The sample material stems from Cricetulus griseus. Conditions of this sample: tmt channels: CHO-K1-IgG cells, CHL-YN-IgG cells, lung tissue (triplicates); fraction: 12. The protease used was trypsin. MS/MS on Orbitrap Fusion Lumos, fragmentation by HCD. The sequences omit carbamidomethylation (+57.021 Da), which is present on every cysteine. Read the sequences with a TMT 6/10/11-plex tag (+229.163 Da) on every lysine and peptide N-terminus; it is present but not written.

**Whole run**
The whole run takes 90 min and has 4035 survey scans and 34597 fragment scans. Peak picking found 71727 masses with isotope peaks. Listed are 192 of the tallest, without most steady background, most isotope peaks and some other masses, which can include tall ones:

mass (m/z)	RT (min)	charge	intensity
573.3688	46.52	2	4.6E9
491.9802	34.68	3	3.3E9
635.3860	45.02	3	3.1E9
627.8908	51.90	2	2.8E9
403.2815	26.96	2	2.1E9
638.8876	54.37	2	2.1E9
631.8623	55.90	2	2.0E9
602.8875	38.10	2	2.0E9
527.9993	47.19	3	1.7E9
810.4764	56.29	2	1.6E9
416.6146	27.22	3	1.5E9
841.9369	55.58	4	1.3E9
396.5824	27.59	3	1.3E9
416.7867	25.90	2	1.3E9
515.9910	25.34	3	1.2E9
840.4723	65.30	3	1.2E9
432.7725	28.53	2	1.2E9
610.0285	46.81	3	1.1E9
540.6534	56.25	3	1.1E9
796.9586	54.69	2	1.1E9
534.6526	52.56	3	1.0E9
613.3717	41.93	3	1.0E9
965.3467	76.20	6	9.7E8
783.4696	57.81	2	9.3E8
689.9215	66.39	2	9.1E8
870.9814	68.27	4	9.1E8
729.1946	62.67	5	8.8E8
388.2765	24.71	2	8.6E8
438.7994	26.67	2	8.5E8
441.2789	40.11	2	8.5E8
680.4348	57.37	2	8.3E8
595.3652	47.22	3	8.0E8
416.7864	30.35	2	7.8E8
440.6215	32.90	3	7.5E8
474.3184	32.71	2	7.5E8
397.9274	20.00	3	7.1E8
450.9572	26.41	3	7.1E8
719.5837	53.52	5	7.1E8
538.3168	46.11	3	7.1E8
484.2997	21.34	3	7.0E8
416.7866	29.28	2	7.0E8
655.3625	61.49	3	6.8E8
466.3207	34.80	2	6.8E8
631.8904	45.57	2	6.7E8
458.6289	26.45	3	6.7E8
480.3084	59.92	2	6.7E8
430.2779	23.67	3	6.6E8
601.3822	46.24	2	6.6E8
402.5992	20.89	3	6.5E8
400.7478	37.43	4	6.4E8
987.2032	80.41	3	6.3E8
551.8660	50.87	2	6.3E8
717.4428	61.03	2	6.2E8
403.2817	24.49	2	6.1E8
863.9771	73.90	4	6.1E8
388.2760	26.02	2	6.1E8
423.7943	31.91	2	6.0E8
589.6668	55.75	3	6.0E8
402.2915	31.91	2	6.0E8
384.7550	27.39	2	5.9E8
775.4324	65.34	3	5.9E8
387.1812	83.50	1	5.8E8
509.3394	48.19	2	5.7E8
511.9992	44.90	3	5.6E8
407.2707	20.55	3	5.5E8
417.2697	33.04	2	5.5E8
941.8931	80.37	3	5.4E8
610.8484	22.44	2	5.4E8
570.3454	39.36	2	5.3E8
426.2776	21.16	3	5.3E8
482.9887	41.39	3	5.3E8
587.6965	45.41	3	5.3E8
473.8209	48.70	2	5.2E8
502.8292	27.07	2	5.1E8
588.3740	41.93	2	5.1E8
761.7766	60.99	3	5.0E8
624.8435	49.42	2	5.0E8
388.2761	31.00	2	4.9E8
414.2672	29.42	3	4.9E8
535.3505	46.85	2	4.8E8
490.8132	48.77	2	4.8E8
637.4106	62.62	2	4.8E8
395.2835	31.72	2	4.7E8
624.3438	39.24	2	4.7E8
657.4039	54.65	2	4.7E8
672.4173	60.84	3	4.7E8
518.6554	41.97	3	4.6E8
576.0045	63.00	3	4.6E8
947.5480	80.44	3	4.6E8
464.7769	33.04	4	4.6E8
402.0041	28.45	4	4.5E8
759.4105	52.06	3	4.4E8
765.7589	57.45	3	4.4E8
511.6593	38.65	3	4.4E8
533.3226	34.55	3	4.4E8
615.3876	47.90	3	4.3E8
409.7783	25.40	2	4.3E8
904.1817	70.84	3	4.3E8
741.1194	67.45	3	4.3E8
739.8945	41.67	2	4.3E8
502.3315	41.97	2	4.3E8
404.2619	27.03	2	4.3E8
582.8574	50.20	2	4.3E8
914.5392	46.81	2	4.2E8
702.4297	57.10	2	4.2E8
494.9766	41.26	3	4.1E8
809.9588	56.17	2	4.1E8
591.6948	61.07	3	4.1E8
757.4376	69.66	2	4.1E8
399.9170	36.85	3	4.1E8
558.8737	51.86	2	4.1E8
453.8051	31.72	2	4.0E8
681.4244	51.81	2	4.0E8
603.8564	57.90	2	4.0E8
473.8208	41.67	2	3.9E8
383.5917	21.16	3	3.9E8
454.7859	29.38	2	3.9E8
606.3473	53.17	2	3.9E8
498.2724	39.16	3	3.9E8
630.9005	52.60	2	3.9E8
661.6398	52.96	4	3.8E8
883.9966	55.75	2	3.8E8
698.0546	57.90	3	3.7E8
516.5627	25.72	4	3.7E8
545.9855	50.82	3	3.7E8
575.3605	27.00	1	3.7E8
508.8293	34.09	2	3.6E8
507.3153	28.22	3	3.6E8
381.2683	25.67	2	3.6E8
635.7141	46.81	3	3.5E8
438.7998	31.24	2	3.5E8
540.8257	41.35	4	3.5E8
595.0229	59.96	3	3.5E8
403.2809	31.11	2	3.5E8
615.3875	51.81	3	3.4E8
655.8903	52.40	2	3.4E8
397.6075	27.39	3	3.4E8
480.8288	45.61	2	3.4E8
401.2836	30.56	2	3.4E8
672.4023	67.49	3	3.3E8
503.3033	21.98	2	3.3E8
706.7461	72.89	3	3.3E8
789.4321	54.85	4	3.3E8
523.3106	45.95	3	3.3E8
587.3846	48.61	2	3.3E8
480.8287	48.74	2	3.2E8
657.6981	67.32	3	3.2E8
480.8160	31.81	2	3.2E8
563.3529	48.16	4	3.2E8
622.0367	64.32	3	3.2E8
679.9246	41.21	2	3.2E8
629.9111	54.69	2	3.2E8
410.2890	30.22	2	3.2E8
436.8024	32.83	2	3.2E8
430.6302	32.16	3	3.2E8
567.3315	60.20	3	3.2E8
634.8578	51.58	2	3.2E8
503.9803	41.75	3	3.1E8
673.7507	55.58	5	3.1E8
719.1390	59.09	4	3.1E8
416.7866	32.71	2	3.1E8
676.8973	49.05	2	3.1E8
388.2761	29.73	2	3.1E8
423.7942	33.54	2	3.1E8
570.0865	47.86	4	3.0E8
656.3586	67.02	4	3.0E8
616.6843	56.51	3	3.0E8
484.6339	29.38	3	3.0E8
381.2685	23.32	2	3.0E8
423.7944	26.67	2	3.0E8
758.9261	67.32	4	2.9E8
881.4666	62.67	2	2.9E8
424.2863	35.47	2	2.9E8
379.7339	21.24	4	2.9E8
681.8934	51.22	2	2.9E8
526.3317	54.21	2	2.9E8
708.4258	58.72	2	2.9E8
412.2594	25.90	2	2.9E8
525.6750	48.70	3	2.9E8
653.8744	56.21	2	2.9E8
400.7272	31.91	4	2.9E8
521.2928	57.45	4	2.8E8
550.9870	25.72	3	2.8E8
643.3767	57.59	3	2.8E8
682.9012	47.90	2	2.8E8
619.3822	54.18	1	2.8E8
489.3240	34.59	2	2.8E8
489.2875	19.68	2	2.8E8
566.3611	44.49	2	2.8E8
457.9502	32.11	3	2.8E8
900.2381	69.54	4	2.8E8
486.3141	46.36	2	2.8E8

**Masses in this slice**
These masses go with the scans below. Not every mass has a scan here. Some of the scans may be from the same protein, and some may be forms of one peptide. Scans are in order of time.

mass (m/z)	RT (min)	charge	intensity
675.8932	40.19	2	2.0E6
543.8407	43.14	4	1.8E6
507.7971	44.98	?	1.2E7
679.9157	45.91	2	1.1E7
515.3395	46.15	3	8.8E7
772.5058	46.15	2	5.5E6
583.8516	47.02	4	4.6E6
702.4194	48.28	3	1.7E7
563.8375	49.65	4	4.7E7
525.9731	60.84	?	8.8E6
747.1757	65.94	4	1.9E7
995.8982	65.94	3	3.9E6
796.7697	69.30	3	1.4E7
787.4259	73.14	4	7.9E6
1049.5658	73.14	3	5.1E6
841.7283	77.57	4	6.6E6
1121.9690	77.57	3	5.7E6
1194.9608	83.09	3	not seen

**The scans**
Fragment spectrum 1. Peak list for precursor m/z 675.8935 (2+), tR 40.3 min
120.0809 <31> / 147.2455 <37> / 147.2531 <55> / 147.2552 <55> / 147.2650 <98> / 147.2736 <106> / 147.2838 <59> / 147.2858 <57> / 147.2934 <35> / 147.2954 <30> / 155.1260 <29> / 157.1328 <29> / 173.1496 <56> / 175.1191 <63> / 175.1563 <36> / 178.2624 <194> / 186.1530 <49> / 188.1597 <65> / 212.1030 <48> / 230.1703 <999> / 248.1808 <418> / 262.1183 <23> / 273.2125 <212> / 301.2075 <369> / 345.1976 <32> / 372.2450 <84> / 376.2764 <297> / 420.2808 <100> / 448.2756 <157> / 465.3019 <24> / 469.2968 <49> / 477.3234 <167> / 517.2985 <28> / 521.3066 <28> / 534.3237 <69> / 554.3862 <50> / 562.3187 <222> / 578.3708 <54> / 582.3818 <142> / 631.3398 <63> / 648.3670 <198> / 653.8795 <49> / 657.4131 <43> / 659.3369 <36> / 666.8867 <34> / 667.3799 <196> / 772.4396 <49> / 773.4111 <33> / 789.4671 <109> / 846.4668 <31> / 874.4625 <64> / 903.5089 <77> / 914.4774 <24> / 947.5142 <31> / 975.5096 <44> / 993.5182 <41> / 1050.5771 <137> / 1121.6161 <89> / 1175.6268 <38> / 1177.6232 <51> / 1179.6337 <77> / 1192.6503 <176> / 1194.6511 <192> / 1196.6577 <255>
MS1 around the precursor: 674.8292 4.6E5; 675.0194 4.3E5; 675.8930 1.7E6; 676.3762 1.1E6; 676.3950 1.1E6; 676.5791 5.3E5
Best match: AFNNPTTK [very high]
Protein: Ubiquitin carboxyl-terminal hydrolase (Usp45, A0A8C2LXJ3)
Ion assignments: Imm-F at 120.0809; intact tag at 230.1703; a1 at 273.2125; b1 at 301.2075; y1 at 376.2764; a2 at 420.2808; b2 at 448.2756; y2 at 477.3234; a3 at 534.3237; b3 at 562.3187; y3 at 578.3708; y4-H2O at 657.4131; b4-NH3 at 659.3369; p-H2O 2+ at 666.8867; p-NH3 2+ at 667.3799; y5-NH3 at 772.4396; b5 at 773.4111; y5 at 789.4671; a6 at 846.4668; b6 at 874.4625; y6 at 903.5089; a7 at 947.5142; b7 at 975.5096; y7 at 1050.5771

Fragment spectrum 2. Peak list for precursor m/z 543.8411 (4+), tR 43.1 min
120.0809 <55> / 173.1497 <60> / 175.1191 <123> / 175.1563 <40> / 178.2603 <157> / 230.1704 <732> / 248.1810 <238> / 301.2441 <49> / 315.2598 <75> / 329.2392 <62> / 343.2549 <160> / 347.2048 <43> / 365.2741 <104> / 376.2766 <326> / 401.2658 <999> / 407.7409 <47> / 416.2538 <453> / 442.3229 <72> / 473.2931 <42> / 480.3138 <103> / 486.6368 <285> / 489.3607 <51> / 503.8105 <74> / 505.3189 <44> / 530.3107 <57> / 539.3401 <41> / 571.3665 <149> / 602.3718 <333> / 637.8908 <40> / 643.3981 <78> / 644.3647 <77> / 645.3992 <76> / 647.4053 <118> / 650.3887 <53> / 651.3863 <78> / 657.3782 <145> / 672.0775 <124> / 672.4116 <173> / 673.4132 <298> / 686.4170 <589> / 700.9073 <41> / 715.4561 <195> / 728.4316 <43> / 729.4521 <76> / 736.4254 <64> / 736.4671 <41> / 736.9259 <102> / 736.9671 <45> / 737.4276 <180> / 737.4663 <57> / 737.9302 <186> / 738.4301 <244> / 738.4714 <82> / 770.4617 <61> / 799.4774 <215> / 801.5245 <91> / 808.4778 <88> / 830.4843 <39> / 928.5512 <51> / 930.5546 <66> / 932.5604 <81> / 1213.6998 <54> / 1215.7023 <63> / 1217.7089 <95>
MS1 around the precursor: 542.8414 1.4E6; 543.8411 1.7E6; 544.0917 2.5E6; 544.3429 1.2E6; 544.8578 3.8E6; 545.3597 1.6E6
Best match: VKDPSKDLPEK [very high]
Protein: Ubiquitin carboxyl-terminal hydrolase (Usp45, A0A8C2LXJ3)
Ion assignments: intact tag at 230.1704; a1 at 301.2441; b1 at 329.2392; y1 at 376.2766; b3 2+ at 401.2658; b7 3+ at 486.6368; y2 at 505.3189; p-H2O 4+ at 539.3401; y3 at 602.3718; y7 2+ at 637.8908; int KDPS at 657.3782; int SKDL at 673.4132; y8 2+ at 686.4170; y4 at 715.4561; b7 2+ at 729.4521; int PSKDL at 770.4617; b3 at 801.5245; y5 at 830.4843

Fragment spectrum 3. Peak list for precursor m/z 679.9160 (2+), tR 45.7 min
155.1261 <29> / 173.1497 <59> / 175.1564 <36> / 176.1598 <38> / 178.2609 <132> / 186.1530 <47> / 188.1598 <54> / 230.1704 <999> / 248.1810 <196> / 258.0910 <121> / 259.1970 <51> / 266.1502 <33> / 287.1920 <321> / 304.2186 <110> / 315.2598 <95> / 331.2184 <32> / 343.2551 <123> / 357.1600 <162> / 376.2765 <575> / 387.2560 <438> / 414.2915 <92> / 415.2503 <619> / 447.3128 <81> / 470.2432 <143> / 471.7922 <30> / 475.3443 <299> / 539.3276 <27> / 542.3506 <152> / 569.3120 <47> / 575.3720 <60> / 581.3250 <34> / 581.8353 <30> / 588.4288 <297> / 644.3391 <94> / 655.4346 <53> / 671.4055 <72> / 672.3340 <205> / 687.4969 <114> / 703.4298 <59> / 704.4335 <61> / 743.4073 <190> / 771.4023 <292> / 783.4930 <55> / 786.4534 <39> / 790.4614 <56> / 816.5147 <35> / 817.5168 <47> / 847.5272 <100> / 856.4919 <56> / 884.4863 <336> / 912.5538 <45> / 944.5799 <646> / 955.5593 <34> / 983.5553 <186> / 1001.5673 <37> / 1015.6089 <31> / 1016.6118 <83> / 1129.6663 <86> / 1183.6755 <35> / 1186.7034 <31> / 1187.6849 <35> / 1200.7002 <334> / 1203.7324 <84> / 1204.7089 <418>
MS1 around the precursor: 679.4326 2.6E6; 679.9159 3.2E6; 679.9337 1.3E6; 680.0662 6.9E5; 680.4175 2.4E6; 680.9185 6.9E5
Best match: GQPCVLVK [very high]
Protein: Sodium/potassium-transporting ATPase subunit beta (Atp1b3, A0A8C2M508)
Ion assignments: intact tag at 230.1704; int PC at 258.0910; a1 at 259.1970; b1 at 287.1920; int PCV at 357.1600; y1 at 376.2765; a2 at 387.2560; b2 at 415.2503; int PCVL at 470.2432; y2 at 475.3443; int PCVLV at 569.3120; y3 at 588.4288; a4 at 644.3391; p-NH3 2+ at 671.4055; b4 at 672.3340; y4 at 687.4969; a5 at 743.4073; b5 at 771.4023; y5 at 847.5272; a6 at 856.4919; b6 at 884.4863; y6 at 944.5799; a7 at 955.5593; b7 at 983.5553
Apparently also in the isolation window: LAQIQQAK (2+), giving b2 at 414.2915; y2 at 447.3128; b3 at 542.3506; y3 at 575.3720; b4 at 655.4346; y4 at 703.4298; b5 at 783.4930; y5 at 816.5147; y7 at 1015.6089

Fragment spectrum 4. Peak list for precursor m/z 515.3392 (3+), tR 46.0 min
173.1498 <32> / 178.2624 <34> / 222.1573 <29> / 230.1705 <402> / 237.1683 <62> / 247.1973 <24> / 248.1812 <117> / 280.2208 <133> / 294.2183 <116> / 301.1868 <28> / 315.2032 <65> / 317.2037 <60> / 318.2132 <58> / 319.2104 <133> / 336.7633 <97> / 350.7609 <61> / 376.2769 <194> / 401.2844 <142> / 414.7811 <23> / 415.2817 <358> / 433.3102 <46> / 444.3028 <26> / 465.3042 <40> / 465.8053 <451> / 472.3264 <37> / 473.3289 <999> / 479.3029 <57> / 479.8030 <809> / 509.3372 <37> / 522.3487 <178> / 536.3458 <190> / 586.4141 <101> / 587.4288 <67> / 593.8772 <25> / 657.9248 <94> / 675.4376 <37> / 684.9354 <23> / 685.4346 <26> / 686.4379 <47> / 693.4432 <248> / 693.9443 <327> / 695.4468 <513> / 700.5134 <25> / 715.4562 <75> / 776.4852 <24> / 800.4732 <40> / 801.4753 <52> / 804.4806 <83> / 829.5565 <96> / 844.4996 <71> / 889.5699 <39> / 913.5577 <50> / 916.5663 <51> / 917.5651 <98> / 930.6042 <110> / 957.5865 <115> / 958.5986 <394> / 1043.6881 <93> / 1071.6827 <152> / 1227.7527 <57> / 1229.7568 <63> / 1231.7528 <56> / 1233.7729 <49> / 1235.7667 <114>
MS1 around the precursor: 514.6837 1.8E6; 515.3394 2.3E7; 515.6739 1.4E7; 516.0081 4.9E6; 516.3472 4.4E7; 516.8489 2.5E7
Best match: KLEEIPK [very high]
Protein: 26S proteasome non-ATPase regulatory subunit 12 (Psmd12, G3HCS4)
Ion assignments: intact tag at 230.1705; y2 2+ at 237.1683; b1 2+ at 294.2183; b2 2+ at 350.7609; y1 at 376.2769; b3 2+ at 415.2817; y2 at 473.3289; b4 2+ at 479.8030; p-H2O 3+ at 509.3372; b5 2+ at 536.3458; y3 at 586.4141; b1 at 587.4288; b2 at 700.5134; y4 at 715.4562; b3 at 829.5565; y5 at 844.4996; a4 at 930.6042; y6 at 957.5865; b4 at 958.5986; a5 at 1043.6881; b5 at 1071.6827

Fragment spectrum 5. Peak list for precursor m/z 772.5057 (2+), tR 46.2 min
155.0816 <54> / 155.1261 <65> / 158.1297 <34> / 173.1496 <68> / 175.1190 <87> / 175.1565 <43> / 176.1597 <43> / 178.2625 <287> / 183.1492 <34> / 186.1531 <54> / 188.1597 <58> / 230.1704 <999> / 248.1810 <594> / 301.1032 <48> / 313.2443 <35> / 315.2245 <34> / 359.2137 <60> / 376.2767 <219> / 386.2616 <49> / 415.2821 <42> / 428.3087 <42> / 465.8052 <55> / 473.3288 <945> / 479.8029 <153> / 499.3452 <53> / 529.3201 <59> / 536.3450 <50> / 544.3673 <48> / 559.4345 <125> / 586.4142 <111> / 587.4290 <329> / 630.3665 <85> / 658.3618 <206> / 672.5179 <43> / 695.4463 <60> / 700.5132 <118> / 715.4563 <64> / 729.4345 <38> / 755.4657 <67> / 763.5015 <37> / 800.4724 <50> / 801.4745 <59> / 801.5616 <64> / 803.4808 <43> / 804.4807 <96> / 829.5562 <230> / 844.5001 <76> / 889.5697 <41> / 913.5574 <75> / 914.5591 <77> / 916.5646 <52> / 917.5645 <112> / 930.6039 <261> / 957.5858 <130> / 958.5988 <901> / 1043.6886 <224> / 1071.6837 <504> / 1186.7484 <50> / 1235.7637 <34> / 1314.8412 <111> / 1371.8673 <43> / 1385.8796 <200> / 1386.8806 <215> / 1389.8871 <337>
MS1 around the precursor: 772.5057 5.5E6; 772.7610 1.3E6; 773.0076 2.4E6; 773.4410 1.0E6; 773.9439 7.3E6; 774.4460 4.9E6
Same neutral mass as scan 4, at another charge and at about the same time. Shared peaks include that scan's b5, b5 2+, y1, y2, y3, y4, y5 and y6.
Best match: KLEEIPK [very high]
Protein: 26S proteasome non-ATPase regulatory subunit 12 (Psmd12, G3HCS4)
Ion assignments: intact tag at 230.1704; y1 at 376.2767; y2 at 473.3288; b4 2+ at 479.8029; b5 2+ at 536.3450; a1 at 559.4345; y3 at 586.4142; b1 at 587.4290; a2 at 672.5179; b2 at 700.5132; y4 at 715.4563; p-H2O 2+ at 763.5015; a3 at 801.5616; b3 at 829.5562; y5 at 844.5001; a4 at 930.6039; y6 at 957.5858; b4 at 958.5988; a5 at 1043.6886; b5 at 1071.6837

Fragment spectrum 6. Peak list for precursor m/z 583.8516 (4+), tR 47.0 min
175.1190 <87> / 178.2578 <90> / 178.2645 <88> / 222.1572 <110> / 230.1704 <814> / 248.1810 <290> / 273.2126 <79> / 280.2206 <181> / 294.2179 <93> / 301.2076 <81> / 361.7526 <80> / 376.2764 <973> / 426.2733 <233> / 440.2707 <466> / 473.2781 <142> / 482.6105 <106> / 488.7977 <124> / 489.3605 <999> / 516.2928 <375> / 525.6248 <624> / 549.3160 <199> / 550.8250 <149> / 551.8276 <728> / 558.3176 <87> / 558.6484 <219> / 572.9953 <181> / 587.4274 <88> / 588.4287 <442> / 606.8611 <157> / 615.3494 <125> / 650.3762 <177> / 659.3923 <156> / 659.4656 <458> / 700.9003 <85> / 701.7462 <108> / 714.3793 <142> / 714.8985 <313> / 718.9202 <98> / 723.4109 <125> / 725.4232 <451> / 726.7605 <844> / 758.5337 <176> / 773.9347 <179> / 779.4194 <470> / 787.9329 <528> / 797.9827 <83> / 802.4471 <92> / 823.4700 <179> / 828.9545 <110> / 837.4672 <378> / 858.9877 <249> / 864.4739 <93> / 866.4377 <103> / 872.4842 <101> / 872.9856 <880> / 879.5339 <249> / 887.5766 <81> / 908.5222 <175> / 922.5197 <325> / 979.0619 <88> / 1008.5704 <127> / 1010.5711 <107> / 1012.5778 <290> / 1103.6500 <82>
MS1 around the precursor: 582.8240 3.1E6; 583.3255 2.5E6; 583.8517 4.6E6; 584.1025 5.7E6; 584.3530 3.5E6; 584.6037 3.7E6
Best match: KYEPPRSEEVAVLK [very high]
Protein: Cyclin-H (Ccnh, G3HPP8)
Ion assignments: intact tag at 230.1704; b1 2+ at 294.2179; y1 at 376.2764; b3 2+ at 440.2707; b8 3+ at 482.6105; b4 2+ at 488.7977; y2 at 489.3605; b9 3+ at 525.6248; b10 3+ at 558.6484; b1 at 587.4274; y3 at 588.4287; b6-NH3 2+ at 606.8611; b12 3+ at 615.3494; b7-NH3 2+ at 650.3762; y4 at 659.4656; b8-NH3 2+ at 714.8985; y11-NH3 2+ at 718.9202; b8 2+ at 723.4109; y5 at 758.5337; b9-NH3 2+ at 779.4194; b9 2+ at 787.9329; b10-NH3 2+ at 828.9545; b10 2+ at 837.4672; b11-NH3 2+ at 864.4739; b11 2+ at 872.9856; b3 at 879.5339; y6 at 887.5766; b12 2+ at 922.5197; b13 2+ at 979.0619; y8 at 1103.6500

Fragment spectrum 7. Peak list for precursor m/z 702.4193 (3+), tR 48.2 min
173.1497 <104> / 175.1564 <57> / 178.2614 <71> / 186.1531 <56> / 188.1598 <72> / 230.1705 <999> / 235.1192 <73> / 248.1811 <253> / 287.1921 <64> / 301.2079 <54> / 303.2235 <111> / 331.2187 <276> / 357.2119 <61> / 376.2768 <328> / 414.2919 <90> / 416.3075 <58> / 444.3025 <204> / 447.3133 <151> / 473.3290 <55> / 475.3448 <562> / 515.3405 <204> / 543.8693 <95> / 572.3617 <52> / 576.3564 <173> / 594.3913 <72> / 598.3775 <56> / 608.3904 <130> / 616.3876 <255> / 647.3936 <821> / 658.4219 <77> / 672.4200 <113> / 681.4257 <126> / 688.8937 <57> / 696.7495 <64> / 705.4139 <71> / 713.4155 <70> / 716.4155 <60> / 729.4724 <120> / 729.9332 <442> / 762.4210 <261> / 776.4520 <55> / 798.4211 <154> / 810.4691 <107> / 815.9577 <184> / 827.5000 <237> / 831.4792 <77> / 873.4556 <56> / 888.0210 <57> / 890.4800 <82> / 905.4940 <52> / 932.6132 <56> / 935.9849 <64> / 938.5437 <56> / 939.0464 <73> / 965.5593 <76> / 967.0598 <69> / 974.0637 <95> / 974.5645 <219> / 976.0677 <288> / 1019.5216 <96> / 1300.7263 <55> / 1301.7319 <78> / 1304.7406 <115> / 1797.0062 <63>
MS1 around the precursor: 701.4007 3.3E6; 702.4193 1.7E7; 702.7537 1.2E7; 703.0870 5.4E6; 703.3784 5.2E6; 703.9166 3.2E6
Best match: TLATIKEQN(deam)GDVK [very high]
Protein: 26S proteasome non-ATPase regulatory subunit 12 (Psmd12, G3HCS4)
Ion assignments: intact tag at 230.1705; a1 at 303.2235; b1 at 331.2187; y1 at 376.2768; a2 at 416.3075; b2 at 444.3025; y2 at 475.3448; b3 at 515.3405; b6 2+ at 543.8693; y3-H2O at 572.3617; b4-H2O at 598.3775; b7 2+ at 608.3904; b4 at 616.3876; y4 at 647.3936; b8 2+ at 672.4200; y8 2+ at 688.8937; p-NH3 3+ at 696.7495; b5 at 729.4724; b9 2+ at 729.9332; y5 at 762.4210; b11 2+ at 815.9577; y11 2+ at 831.4792; y6-NH3 at 873.4556; y12 2+ at 888.0210; y6 at 890.4800; y7 at 1019.5216

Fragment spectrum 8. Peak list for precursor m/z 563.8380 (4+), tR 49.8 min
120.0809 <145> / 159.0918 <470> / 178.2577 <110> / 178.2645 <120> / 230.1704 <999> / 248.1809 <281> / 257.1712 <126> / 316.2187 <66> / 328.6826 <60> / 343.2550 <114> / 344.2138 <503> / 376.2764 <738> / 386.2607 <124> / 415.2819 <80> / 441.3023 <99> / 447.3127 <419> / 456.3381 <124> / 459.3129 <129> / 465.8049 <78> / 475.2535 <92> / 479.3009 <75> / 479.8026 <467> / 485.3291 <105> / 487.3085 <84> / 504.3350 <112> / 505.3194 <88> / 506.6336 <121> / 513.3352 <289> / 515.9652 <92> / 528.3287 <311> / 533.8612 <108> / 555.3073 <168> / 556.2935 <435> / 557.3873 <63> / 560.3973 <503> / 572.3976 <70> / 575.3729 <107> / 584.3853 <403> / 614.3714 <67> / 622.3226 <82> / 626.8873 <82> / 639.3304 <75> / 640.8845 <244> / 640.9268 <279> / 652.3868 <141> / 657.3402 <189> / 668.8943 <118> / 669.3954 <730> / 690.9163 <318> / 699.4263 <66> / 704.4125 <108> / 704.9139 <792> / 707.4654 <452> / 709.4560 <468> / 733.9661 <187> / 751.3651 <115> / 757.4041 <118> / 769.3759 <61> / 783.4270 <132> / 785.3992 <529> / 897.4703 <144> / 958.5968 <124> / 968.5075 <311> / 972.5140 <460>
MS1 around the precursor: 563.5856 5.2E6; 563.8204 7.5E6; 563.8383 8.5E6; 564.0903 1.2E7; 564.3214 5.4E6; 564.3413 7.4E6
Best match: ELKEPPQGAHFLAK [very high]
Protein: Dihydrofolate reductase (DHFR, Q2MH30)
Ion assignments: Imm-F at 120.0809; intact tag at 230.1704; y1 at 376.2764; b3 2+ at 415.2819; y2 at 447.3127; b4 2+ at 479.8026; b10 3+ at 515.9652; b5 2+ at 528.3287; y3 at 560.3973; b7 2+ at 640.8845; b8 2+ at 669.3954; b9 2+ at 704.9139; y4 at 707.4654; b4 at 958.5968
Apparently also in the isolation window: NPDTQWITKPVHK (4+), giving y2 at 513.3352; b3 at 556.2935; b4 at 657.3402; y4 at 709.4560; b5 at 785.3992

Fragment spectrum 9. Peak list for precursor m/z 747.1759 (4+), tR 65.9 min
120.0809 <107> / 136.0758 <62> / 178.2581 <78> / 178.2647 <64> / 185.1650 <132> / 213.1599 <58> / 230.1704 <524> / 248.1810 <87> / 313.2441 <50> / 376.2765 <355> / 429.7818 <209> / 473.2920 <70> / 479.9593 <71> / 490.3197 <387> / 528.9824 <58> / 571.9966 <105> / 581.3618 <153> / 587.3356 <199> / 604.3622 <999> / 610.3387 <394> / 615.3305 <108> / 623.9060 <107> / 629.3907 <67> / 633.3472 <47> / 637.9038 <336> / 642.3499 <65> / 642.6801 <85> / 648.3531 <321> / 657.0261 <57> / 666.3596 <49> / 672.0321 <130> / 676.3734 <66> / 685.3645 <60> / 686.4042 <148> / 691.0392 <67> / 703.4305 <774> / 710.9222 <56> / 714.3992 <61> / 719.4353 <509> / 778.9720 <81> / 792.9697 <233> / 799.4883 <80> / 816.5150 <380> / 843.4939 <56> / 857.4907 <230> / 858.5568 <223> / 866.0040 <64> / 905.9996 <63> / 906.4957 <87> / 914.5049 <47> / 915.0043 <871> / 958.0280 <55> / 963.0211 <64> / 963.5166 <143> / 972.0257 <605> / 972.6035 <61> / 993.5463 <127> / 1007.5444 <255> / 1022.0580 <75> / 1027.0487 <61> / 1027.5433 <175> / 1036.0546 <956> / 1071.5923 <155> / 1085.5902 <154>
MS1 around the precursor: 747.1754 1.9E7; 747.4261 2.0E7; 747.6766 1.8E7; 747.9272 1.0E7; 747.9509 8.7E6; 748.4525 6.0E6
Best match: RKDGVFLYFEDNAGVIVNNK [very high]
Protein: Large ribosomal subunit protein uL14 (H671_7g18546, A0A061I021)
Ion assignments: Imm-F at 120.0809; Imm-Y at 136.0758; int VI-CO at 185.1650; int VI at 213.1599; intact tag at 230.1704; y1 at 376.2765; b3 2+ at 429.7818; y2-NH3 at 473.2920; b8 3+ at 479.9593; y2 at 490.3197; b9 3+ at 528.9824; b10 3+ at 571.9966; b6 2+ at 581.3618; y3-NH3 at 587.3356; y3 at 604.3622; b11 3+ at 610.3387; b7-NH3 2+ at 629.3907; b7 2+ at 637.9038; b12 3+ at 648.3531; b13 3+ at 672.0321; y4-NH3 at 686.4042; b14 3+ at 691.0392; y4 at 703.4305; b8-NH3 2+ at 710.9222; b8 2+ at 719.4353; b9 2+ at 792.9697; y5-NH3 at 799.4883; y5 at 816.5150; b10 2+ at 857.4907; b3 at 858.5568; b11-H2O 2+ at 905.9996; b11-NH3 2+ at 906.4957; b11 2+ at 915.0043; b12-H2O 2+ at 963.0211; b12-NH3 2+ at 963.5166; b12 2+ at 972.0257; y7 at 972.6035; b13 2+ at 1007.5444; b14-H2O 2+ at 1027.0487; b14-NH3 2+ at 1027.5433; b14 2+ at 1036.0546; b15 2+ at 1085.5902

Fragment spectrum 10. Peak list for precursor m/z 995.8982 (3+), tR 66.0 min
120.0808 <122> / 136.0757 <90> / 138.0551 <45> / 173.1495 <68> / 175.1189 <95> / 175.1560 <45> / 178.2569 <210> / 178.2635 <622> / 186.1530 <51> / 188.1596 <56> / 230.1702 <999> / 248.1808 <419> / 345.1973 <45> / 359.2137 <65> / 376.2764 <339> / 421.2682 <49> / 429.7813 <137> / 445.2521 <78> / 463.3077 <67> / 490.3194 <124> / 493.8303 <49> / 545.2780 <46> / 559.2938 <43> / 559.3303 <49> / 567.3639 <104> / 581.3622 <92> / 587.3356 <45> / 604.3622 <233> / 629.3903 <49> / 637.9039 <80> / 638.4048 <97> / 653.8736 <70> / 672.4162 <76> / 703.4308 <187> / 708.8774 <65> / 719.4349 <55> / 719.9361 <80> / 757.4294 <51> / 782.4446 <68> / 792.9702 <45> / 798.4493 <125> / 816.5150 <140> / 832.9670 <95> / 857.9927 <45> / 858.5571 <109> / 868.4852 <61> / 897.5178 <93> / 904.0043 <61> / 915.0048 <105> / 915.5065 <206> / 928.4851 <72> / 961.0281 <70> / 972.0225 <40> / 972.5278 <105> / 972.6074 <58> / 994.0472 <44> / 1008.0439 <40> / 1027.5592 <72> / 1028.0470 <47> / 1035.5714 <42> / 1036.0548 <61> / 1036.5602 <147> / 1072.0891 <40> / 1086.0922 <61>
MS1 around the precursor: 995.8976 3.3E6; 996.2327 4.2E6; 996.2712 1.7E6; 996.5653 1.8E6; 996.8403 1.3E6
The same neutral mass as scan 9, in a different charge state and at about the same time. Shared peaks include that scan's b12 2+, b14 2+, y1, y2, y3, y4, y5 and y7.
Best match: RKDGVFLYFEDNAGVIVNNK [very high]
Protein: Large ribosomal subunit protein uL14 (H671_7g18546, A0A061I021)
Ion assignments: Imm-F at 120.0808; Imm-Y at 136.0757; intact tag at 230.1702; y1 at 376.2764; b3-NH3 2+ at 421.2682; b3 2+ at 429.7813; y2 at 490.3194; b6 2+ at 581.3622; y3-NH3 at 587.3356; y3 at 604.3622; b7-NH3 2+ at 629.3903; b7 2+ at 637.9039; b7 2+ iso1 at 638.4048; y4 at 703.4308; b8 2+ at 719.4349; b8 2+ iso1 at 719.9361; b9 2+ at 792.9702; y5 at 816.5150; b3 at 858.5571; b11 2+ at 915.0048; b11 2+ iso1 at 915.5065; b12 2+ at 972.0225; y7 at 972.6074; b14 2+ at 1036.0548; b14 2+ iso1 at 1036.5602

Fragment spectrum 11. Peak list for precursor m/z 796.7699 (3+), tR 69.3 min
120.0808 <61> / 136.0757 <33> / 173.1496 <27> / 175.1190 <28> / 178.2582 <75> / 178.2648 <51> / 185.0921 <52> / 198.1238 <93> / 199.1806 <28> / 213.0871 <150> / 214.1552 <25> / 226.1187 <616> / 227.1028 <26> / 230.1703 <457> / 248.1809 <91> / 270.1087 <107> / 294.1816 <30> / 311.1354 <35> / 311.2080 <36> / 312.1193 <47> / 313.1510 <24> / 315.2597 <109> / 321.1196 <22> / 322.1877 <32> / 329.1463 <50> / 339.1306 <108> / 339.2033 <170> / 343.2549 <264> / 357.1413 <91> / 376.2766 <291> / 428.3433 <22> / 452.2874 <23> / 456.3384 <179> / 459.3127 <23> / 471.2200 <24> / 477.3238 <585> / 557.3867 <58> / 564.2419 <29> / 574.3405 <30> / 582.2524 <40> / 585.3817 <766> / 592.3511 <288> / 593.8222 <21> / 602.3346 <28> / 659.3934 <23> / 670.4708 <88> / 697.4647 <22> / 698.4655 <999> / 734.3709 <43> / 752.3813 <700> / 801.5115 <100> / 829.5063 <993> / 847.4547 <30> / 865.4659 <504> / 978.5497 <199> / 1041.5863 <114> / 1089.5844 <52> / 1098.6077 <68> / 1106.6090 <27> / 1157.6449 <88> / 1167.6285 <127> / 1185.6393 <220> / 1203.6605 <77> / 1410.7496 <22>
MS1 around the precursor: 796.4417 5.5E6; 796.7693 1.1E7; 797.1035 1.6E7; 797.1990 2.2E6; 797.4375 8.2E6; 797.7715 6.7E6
Best match: IIELMPDGSPQIICDTK [very high]
Protein: Sodium/potassium-transporting ATPase subunit beta (Atp1b3, A0A8C2M508)
Ion assignments: int SP at 185.0921; int PQ-CO at 198.1238; int PD at 213.0871; int PQ at 226.1187; intact tag at 230.1703; int PDG at 270.1087; int SPQ at 313.1510; a1 at 315.2597; int PQI at 339.2033; b1 at 343.2549; int PDGS at 357.1413; y1 at 376.2766; a2 at 428.3433; int PQII at 452.2874; b2 at 456.3384; y2-H2O at 459.3127; y2 at 477.3238; a3 at 557.3867; y3-H2O at 574.3405; int PDGSPQ at 582.2524; b3 at 585.3817; y3 at 592.3511; y8-NH3 2+ at 593.8222; y8 2+ at 602.3346; a4 at 670.4708; b4 at 698.4655; y4-H2O at 734.3709; y4 at 752.3813; a5 at 801.5115; b5 at 829.5063; y5-H2O at 847.4547; y5 at 865.4659; y6 at 978.5497; b7 at 1041.5863; y7-NH3 at 1089.5844; b8 at 1098.6077; y7 at 1106.6090; a9 at 1157.6449; b9-H2O at 1167.6285; b9 at 1185.6393; y8 at 1203.6605; b11 at 1410.7496

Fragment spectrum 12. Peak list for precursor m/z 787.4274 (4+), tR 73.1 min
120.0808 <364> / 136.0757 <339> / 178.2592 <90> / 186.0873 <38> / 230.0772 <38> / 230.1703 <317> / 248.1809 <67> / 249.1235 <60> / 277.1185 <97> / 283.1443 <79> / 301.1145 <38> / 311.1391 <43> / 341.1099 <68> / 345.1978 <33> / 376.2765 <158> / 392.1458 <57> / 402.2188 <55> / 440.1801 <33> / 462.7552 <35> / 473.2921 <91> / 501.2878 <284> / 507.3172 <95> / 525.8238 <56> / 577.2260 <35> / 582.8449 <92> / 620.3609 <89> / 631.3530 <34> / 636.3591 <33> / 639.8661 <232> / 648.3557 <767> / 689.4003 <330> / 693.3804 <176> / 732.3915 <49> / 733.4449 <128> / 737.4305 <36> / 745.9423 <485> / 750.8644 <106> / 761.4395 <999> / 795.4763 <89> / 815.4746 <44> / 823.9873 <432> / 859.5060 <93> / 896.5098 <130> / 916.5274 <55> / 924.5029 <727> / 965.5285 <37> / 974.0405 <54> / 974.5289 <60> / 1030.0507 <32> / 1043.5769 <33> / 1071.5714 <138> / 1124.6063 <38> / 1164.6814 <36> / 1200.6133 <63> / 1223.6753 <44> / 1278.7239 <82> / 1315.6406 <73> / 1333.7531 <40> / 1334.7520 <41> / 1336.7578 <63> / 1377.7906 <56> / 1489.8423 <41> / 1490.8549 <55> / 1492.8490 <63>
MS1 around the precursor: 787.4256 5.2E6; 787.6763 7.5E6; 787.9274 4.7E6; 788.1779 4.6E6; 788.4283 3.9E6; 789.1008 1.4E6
Best match: DGVFLYFEDNAGVIVNNKGEMK [very high]
Protein: Large ribosomal subunit protein uL14 (H671_7g18546, A0A061I021)
Ion assignments: Imm-F at 120.0808; Imm-Y at 136.0757; int NA at 186.0873; int DN at 230.0772; intact tag at 230.1703; int FE-CO at 249.1235; int FE at 277.1185; int YF-CO at 283.1443; int DNA at 301.1145; int YF at 311.1391; b1 at 345.1978; y1 at 376.2765; int FED at 392.1458; b2 at 402.2188; int YFE at 440.1801; a3 at 473.2921; b3 at 501.2878; y2 at 507.3172; y5 2+ at 525.8238; y6 2+ at 582.8449; a4 at 620.3609; y7-NH3 2+ at 631.3530; y3 at 636.3591; y7 2+ at 639.8661; b4 at 648.3557; y8 2+ at 689.4003; y4 at 693.3804; a5 at 733.4449; y9-NH3 2+ at 737.4305; y9 2+ at 745.9423; b5 at 761.4395; y10 2+ at 795.4763; y11-NH3 2+ at 815.4746; y11 2+ at 823.9873; y12 2+ at 859.5060; a6 at 896.5098; y13 2+ at 916.5274; b6 at 924.5029; y14-NH3 2+ at 965.5285; y14 2+ at 974.0405; y15-NH3 2+ at 1030.0507; a7 at 1043.5769; b7 at 1071.5714; y6 at 1164.6814; b8 at 1200.6133; y7 at 1278.7239; b9 at 1315.6406; y8 at 1377.7906

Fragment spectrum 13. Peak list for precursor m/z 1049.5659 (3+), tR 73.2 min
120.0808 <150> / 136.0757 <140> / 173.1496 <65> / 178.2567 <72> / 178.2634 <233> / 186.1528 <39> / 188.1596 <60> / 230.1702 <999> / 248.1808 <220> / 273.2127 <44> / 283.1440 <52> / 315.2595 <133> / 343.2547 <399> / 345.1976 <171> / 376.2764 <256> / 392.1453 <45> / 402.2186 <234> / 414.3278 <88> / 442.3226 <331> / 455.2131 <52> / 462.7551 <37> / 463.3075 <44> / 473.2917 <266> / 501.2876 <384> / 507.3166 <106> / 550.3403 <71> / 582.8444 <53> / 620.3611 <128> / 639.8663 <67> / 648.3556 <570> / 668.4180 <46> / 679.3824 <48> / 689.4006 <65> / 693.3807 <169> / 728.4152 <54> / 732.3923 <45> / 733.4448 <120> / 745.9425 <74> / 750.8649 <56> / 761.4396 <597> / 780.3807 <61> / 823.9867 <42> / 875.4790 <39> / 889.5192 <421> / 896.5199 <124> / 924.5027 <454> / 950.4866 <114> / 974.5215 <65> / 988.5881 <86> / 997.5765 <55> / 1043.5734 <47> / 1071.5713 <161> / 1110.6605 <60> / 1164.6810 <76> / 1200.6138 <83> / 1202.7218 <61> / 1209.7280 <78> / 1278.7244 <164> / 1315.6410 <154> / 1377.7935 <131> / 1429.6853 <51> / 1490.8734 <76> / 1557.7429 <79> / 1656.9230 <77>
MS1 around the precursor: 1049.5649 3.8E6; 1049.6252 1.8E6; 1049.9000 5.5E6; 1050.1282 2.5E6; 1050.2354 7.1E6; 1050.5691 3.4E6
Same neutral mass as scan 12, in a different charge state and at about the same time. The peaks in common include that scan's y6, y6 2+, y7, y7 2+, y8, y8 2+, y9 2+ and y11 2+.
Best match: DGVFLYFEDNAGVIVNNKGEMK [very high]
Protein: Large ribosomal subunit protein uL14 (H671_7g18546, A0A061I021)
Ion assignments: Imm-F at 120.0808; Imm-Y at 136.0757; intact tag at 230.1702; b1 at 345.1976; y1 at 376.2764; int FED at 392.1453; b2 at 402.2186; a3 at 473.2917; b3 at 501.2876; y2 at 507.3166; y6 2+ at 582.8444; a4 at 620.3611; y7 2+ at 639.8663; b4 at 648.3556; y8 2+ at 689.4006; y4 at 693.3807; a5 at 733.4448; y9 2+ at 745.9425; b5 at 761.4396; y11 2+ at 823.9867; b6 at 924.5027; a7 at 1043.5734; b7 at 1071.5713; y6 at 1164.6810; b8 at 1200.6138; y7 at 1278.7244; b9 at 1315.6410; y8 at 1377.7935; b10 at 1429.6853; y9 at 1490.8734; b12 at 1557.7429

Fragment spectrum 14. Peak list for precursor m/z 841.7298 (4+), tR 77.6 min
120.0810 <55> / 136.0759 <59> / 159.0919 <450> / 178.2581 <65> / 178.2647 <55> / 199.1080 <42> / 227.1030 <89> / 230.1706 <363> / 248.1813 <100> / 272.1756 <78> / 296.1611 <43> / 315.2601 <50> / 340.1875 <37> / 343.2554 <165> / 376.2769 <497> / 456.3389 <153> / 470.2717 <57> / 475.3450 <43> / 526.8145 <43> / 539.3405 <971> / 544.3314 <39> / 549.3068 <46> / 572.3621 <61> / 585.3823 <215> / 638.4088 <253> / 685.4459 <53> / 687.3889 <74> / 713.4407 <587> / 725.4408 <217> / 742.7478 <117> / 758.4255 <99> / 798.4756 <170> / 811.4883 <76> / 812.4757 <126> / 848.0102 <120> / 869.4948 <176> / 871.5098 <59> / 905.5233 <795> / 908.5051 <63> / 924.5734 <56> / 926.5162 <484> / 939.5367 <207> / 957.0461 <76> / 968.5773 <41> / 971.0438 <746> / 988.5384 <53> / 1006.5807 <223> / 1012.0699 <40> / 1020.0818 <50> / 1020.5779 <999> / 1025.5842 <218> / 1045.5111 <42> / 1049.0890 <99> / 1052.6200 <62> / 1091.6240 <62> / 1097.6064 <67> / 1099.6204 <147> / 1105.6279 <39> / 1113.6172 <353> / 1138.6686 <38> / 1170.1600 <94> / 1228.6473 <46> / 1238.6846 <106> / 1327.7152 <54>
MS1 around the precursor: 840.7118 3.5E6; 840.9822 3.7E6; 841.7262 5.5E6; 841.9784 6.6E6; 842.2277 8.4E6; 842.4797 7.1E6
Best match: LIEQPELADKVDMVWIVGGSSVYK [very high]
Protein: Dihydrofolate reductase (DHFR, Q2MH30)
Ion assignments: Imm-Y at 136.0759; Imm-W at 159.0919; int PE-CO at 199.1080; int PE at 227.1030; intact tag at 230.1706; a1 at 315.2601; int PEL at 340.1875; b1 at 343.2554; y1 at 376.2769; b2 at 456.3389; y2 at 539.3405; int ADK at 544.3314; int DKV at 572.3621; b3 at 585.3823; y3 at 638.4088; a4 at 685.4459; int DKVD at 687.3889; b4 at 713.4407; y4 at 725.4408; b10 2+ at 798.4756; y5 at 812.4757; b11 2+ at 848.0102; y6 at 869.4948; b12 2+ at 905.5233; y7-H2O at 908.5051; y7 at 926.5162; b6 at 939.5367; b13 2+ at 971.0438; b14-NH3 2+ at 1012.0699; b14 2+ at 1020.5779; y8 at 1025.5842; b7 at 1052.6200; b15 2+ at 1113.6172; y9 at 1138.6686; b16 2+ at 1170.1600; b9 at 1238.6846

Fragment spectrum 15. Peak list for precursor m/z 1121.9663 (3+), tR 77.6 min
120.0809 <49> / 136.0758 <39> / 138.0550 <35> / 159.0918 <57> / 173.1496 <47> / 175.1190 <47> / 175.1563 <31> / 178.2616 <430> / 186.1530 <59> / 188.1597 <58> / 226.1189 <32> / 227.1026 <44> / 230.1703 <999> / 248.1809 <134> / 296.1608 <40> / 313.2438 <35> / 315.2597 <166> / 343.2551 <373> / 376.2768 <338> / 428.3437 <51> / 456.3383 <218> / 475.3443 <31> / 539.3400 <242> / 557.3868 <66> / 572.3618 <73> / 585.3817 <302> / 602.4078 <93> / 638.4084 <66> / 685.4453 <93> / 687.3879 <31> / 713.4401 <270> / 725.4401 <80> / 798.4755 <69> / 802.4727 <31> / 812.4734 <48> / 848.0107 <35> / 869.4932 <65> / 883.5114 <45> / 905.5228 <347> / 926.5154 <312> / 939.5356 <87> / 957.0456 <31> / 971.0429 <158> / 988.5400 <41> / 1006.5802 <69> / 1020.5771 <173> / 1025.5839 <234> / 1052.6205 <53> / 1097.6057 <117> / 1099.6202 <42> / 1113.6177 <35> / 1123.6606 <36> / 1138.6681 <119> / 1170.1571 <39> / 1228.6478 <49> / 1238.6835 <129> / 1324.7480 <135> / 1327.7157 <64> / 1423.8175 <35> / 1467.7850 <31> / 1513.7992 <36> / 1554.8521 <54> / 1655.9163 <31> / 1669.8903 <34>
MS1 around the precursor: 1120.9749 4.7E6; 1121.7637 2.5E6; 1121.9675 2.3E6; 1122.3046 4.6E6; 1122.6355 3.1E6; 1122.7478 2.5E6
The same neutral mass as scan 14, at another charge and at about the same time. Shared peaks include scan 14's y2, y3, y4, y5, y6, y7, y8 and y9.
Best match: LIEQPELADKVDMVWIVGGSSVYK [very high]
Protein: Dihydrofolate reductase (DHFR, Q2MH30)
Ion assignments: Imm-Y at 136.0758; Imm-W at 159.0918; int QP at 226.1189; int PE at 227.1026; intact tag at 230.1703; a1 at 315.2597; b1 at 343.2551; y1 at 376.2768; a2 at 428.3437; b2 at 456.3383; y2 at 539.3400; a3 at 557.3868; int DKV at 572.3618; b3 at 585.3817; y3 at 638.4084; a4 at 685.4453; int DKVD at 687.3879; b4 at 713.4401; y4 at 725.4401; b10 2+ at 798.4755; y5 at 812.4734; b11 2+ at 848.0107; y6 at 869.4932; int PELADK at 883.5114; b12 2+ at 905.5228; y7 at 926.5154; b6 at 939.5356; b13 2+ at 971.0429; b14 2+ at 1020.5771; y8 at 1025.5839; b7 at 1052.6205; b15 2+ at 1113.6177; b8 at 1123.6606; y9 at 1138.6681; b16 2+ at 1170.1571; b9 at 1238.6835; y10 at 1324.7480; y11 at 1423.8175; y12 at 1554.8521; y13 at 1669.8903

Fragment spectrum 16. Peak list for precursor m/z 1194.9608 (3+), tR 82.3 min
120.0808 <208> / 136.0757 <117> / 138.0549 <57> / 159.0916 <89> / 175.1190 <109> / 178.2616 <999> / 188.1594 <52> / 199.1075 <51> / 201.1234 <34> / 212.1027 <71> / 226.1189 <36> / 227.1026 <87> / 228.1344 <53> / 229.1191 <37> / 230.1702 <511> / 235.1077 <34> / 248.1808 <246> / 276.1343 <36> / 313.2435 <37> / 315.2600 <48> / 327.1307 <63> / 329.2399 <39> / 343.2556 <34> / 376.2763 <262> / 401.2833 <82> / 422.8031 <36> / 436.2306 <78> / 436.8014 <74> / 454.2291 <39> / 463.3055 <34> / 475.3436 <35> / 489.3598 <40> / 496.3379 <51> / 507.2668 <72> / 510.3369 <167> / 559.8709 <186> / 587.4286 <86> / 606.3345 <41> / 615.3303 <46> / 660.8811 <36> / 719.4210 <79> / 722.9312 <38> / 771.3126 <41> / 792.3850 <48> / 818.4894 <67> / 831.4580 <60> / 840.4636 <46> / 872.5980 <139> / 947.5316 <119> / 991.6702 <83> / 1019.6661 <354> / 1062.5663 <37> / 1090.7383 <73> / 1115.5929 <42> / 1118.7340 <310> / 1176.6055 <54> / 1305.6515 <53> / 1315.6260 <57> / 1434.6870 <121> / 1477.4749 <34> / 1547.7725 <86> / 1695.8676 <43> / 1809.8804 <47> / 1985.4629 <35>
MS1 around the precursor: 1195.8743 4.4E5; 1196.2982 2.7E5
Best match: KITAFVPNDGCLNFIEENDEVLVAGFGR [very high]
Protein: Small ribosomal subunit protein uS12 (Rps23, G3HIY3)
Ion assignments: Imm-F at 120.0808; y1 at 175.1190; int EV-CO at 201.1234; int PN at 212.1027; int LN at 228.1344; int EV at 229.1191; intact tag at 230.1702; int AGF at 276.1343; int PND at 327.1307; b3 2+ at 401.2833; y4 at 436.2306; b4 2+ at 436.8014; y5 at 507.2668; b5 2+ at 510.3369; b6 2+ at 559.8709; b1 at 587.4286; y6 at 606.3345; y7 at 719.4210; b9 2+ at 722.9312; y8 at 818.4894; b11 2+ at 831.4580; b4 at 872.5980; y9 at 947.5316; a5 at 991.6702; b5 at 1019.6661; y10 at 1062.5663; a6 at 1090.7383; b6 at 1118.7340; y11 at 1176.6055; y12 at 1305.6515; y13 at 1434.6870; y14 at 1547.7725; b27-H2O 2+ at 1695.8676

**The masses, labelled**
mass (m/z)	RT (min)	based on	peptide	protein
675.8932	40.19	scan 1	AFNNPTTK	Usp45
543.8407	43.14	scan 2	VKDPSKDLPEK	Usp45
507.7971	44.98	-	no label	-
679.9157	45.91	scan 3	GQPCVLVK	Atp1b3
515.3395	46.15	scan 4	KLEEIPK	Psmd12
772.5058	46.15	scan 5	KLEEIPK	Psmd12
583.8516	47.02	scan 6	KYEPPRSEEVAVLK	Ccnh
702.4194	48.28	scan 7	TLATIKEQN(deam)GDVK	Psmd12
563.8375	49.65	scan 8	ELKEPPQGAHFLAK	DHFR
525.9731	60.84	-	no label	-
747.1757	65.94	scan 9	RKDGVFLYFEDNAGVIVNNK	Large ribosomal subunit protein uL14 (A0A061I021)
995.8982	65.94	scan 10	RKDGVFLYFEDNAGVIVNNK	Large ribosomal subunit protein uL14 (A0A061I021)
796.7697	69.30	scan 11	IIELMPDGSPQIICDTK	Atp1b3
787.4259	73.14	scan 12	DGVFLYFEDNAGVIVNNKGEMK	Large ribosomal subunit protein uL14 (A0A061I021)
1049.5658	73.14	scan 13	DGVFLYFEDNAGVIVNNKGEMK	Large ribosomal subunit protein uL14 (A0A061I021)
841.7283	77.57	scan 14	LIEQPELADKVDMVWIVGGSSVYK	DHFR
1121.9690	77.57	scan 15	LIEQPELADKVDMVWIVGGSSVYK	DHFR
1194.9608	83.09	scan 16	KITAFVPNDGCLNFIEENDEVLVAGFGR	Rps23

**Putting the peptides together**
- Scans 1 and 2: 2 peptides of Ubiquitin carboxyl-terminal hydrolase (Usp45, A0A8C2LXJ3). These scans cover residues 3-13 and 321-328 of its 814 residues.
- Scans 3 and 11: 2 peptides of Sodium/potassium-transporting ATPase subunit beta (Atp1b3, A0A8C2M508). These scans cover residues 167-174 and 178-194 of its 279 residues.
- Scans 4, 5 and 7: 2 peptides of 26S proteasome non-ATPase regulatory subunit 12 (Psmd12, G3HCS4). These scans cover residues 148-160 and 295-301 of its 456 residues.
- Scans 8, 14 and 15: 2 peptides of Dihydrofolate reductase (DHFR, Q2MH30). These scans cover residues 79-92 and 100-123 of its 187 residues.
- Scans 9, 10, 12 and 13: 2 peptides of Large ribosomal subunit protein uL14 (H671_7g18546, A0A061I021). These scans cover residues 248-271 of its 298 residues.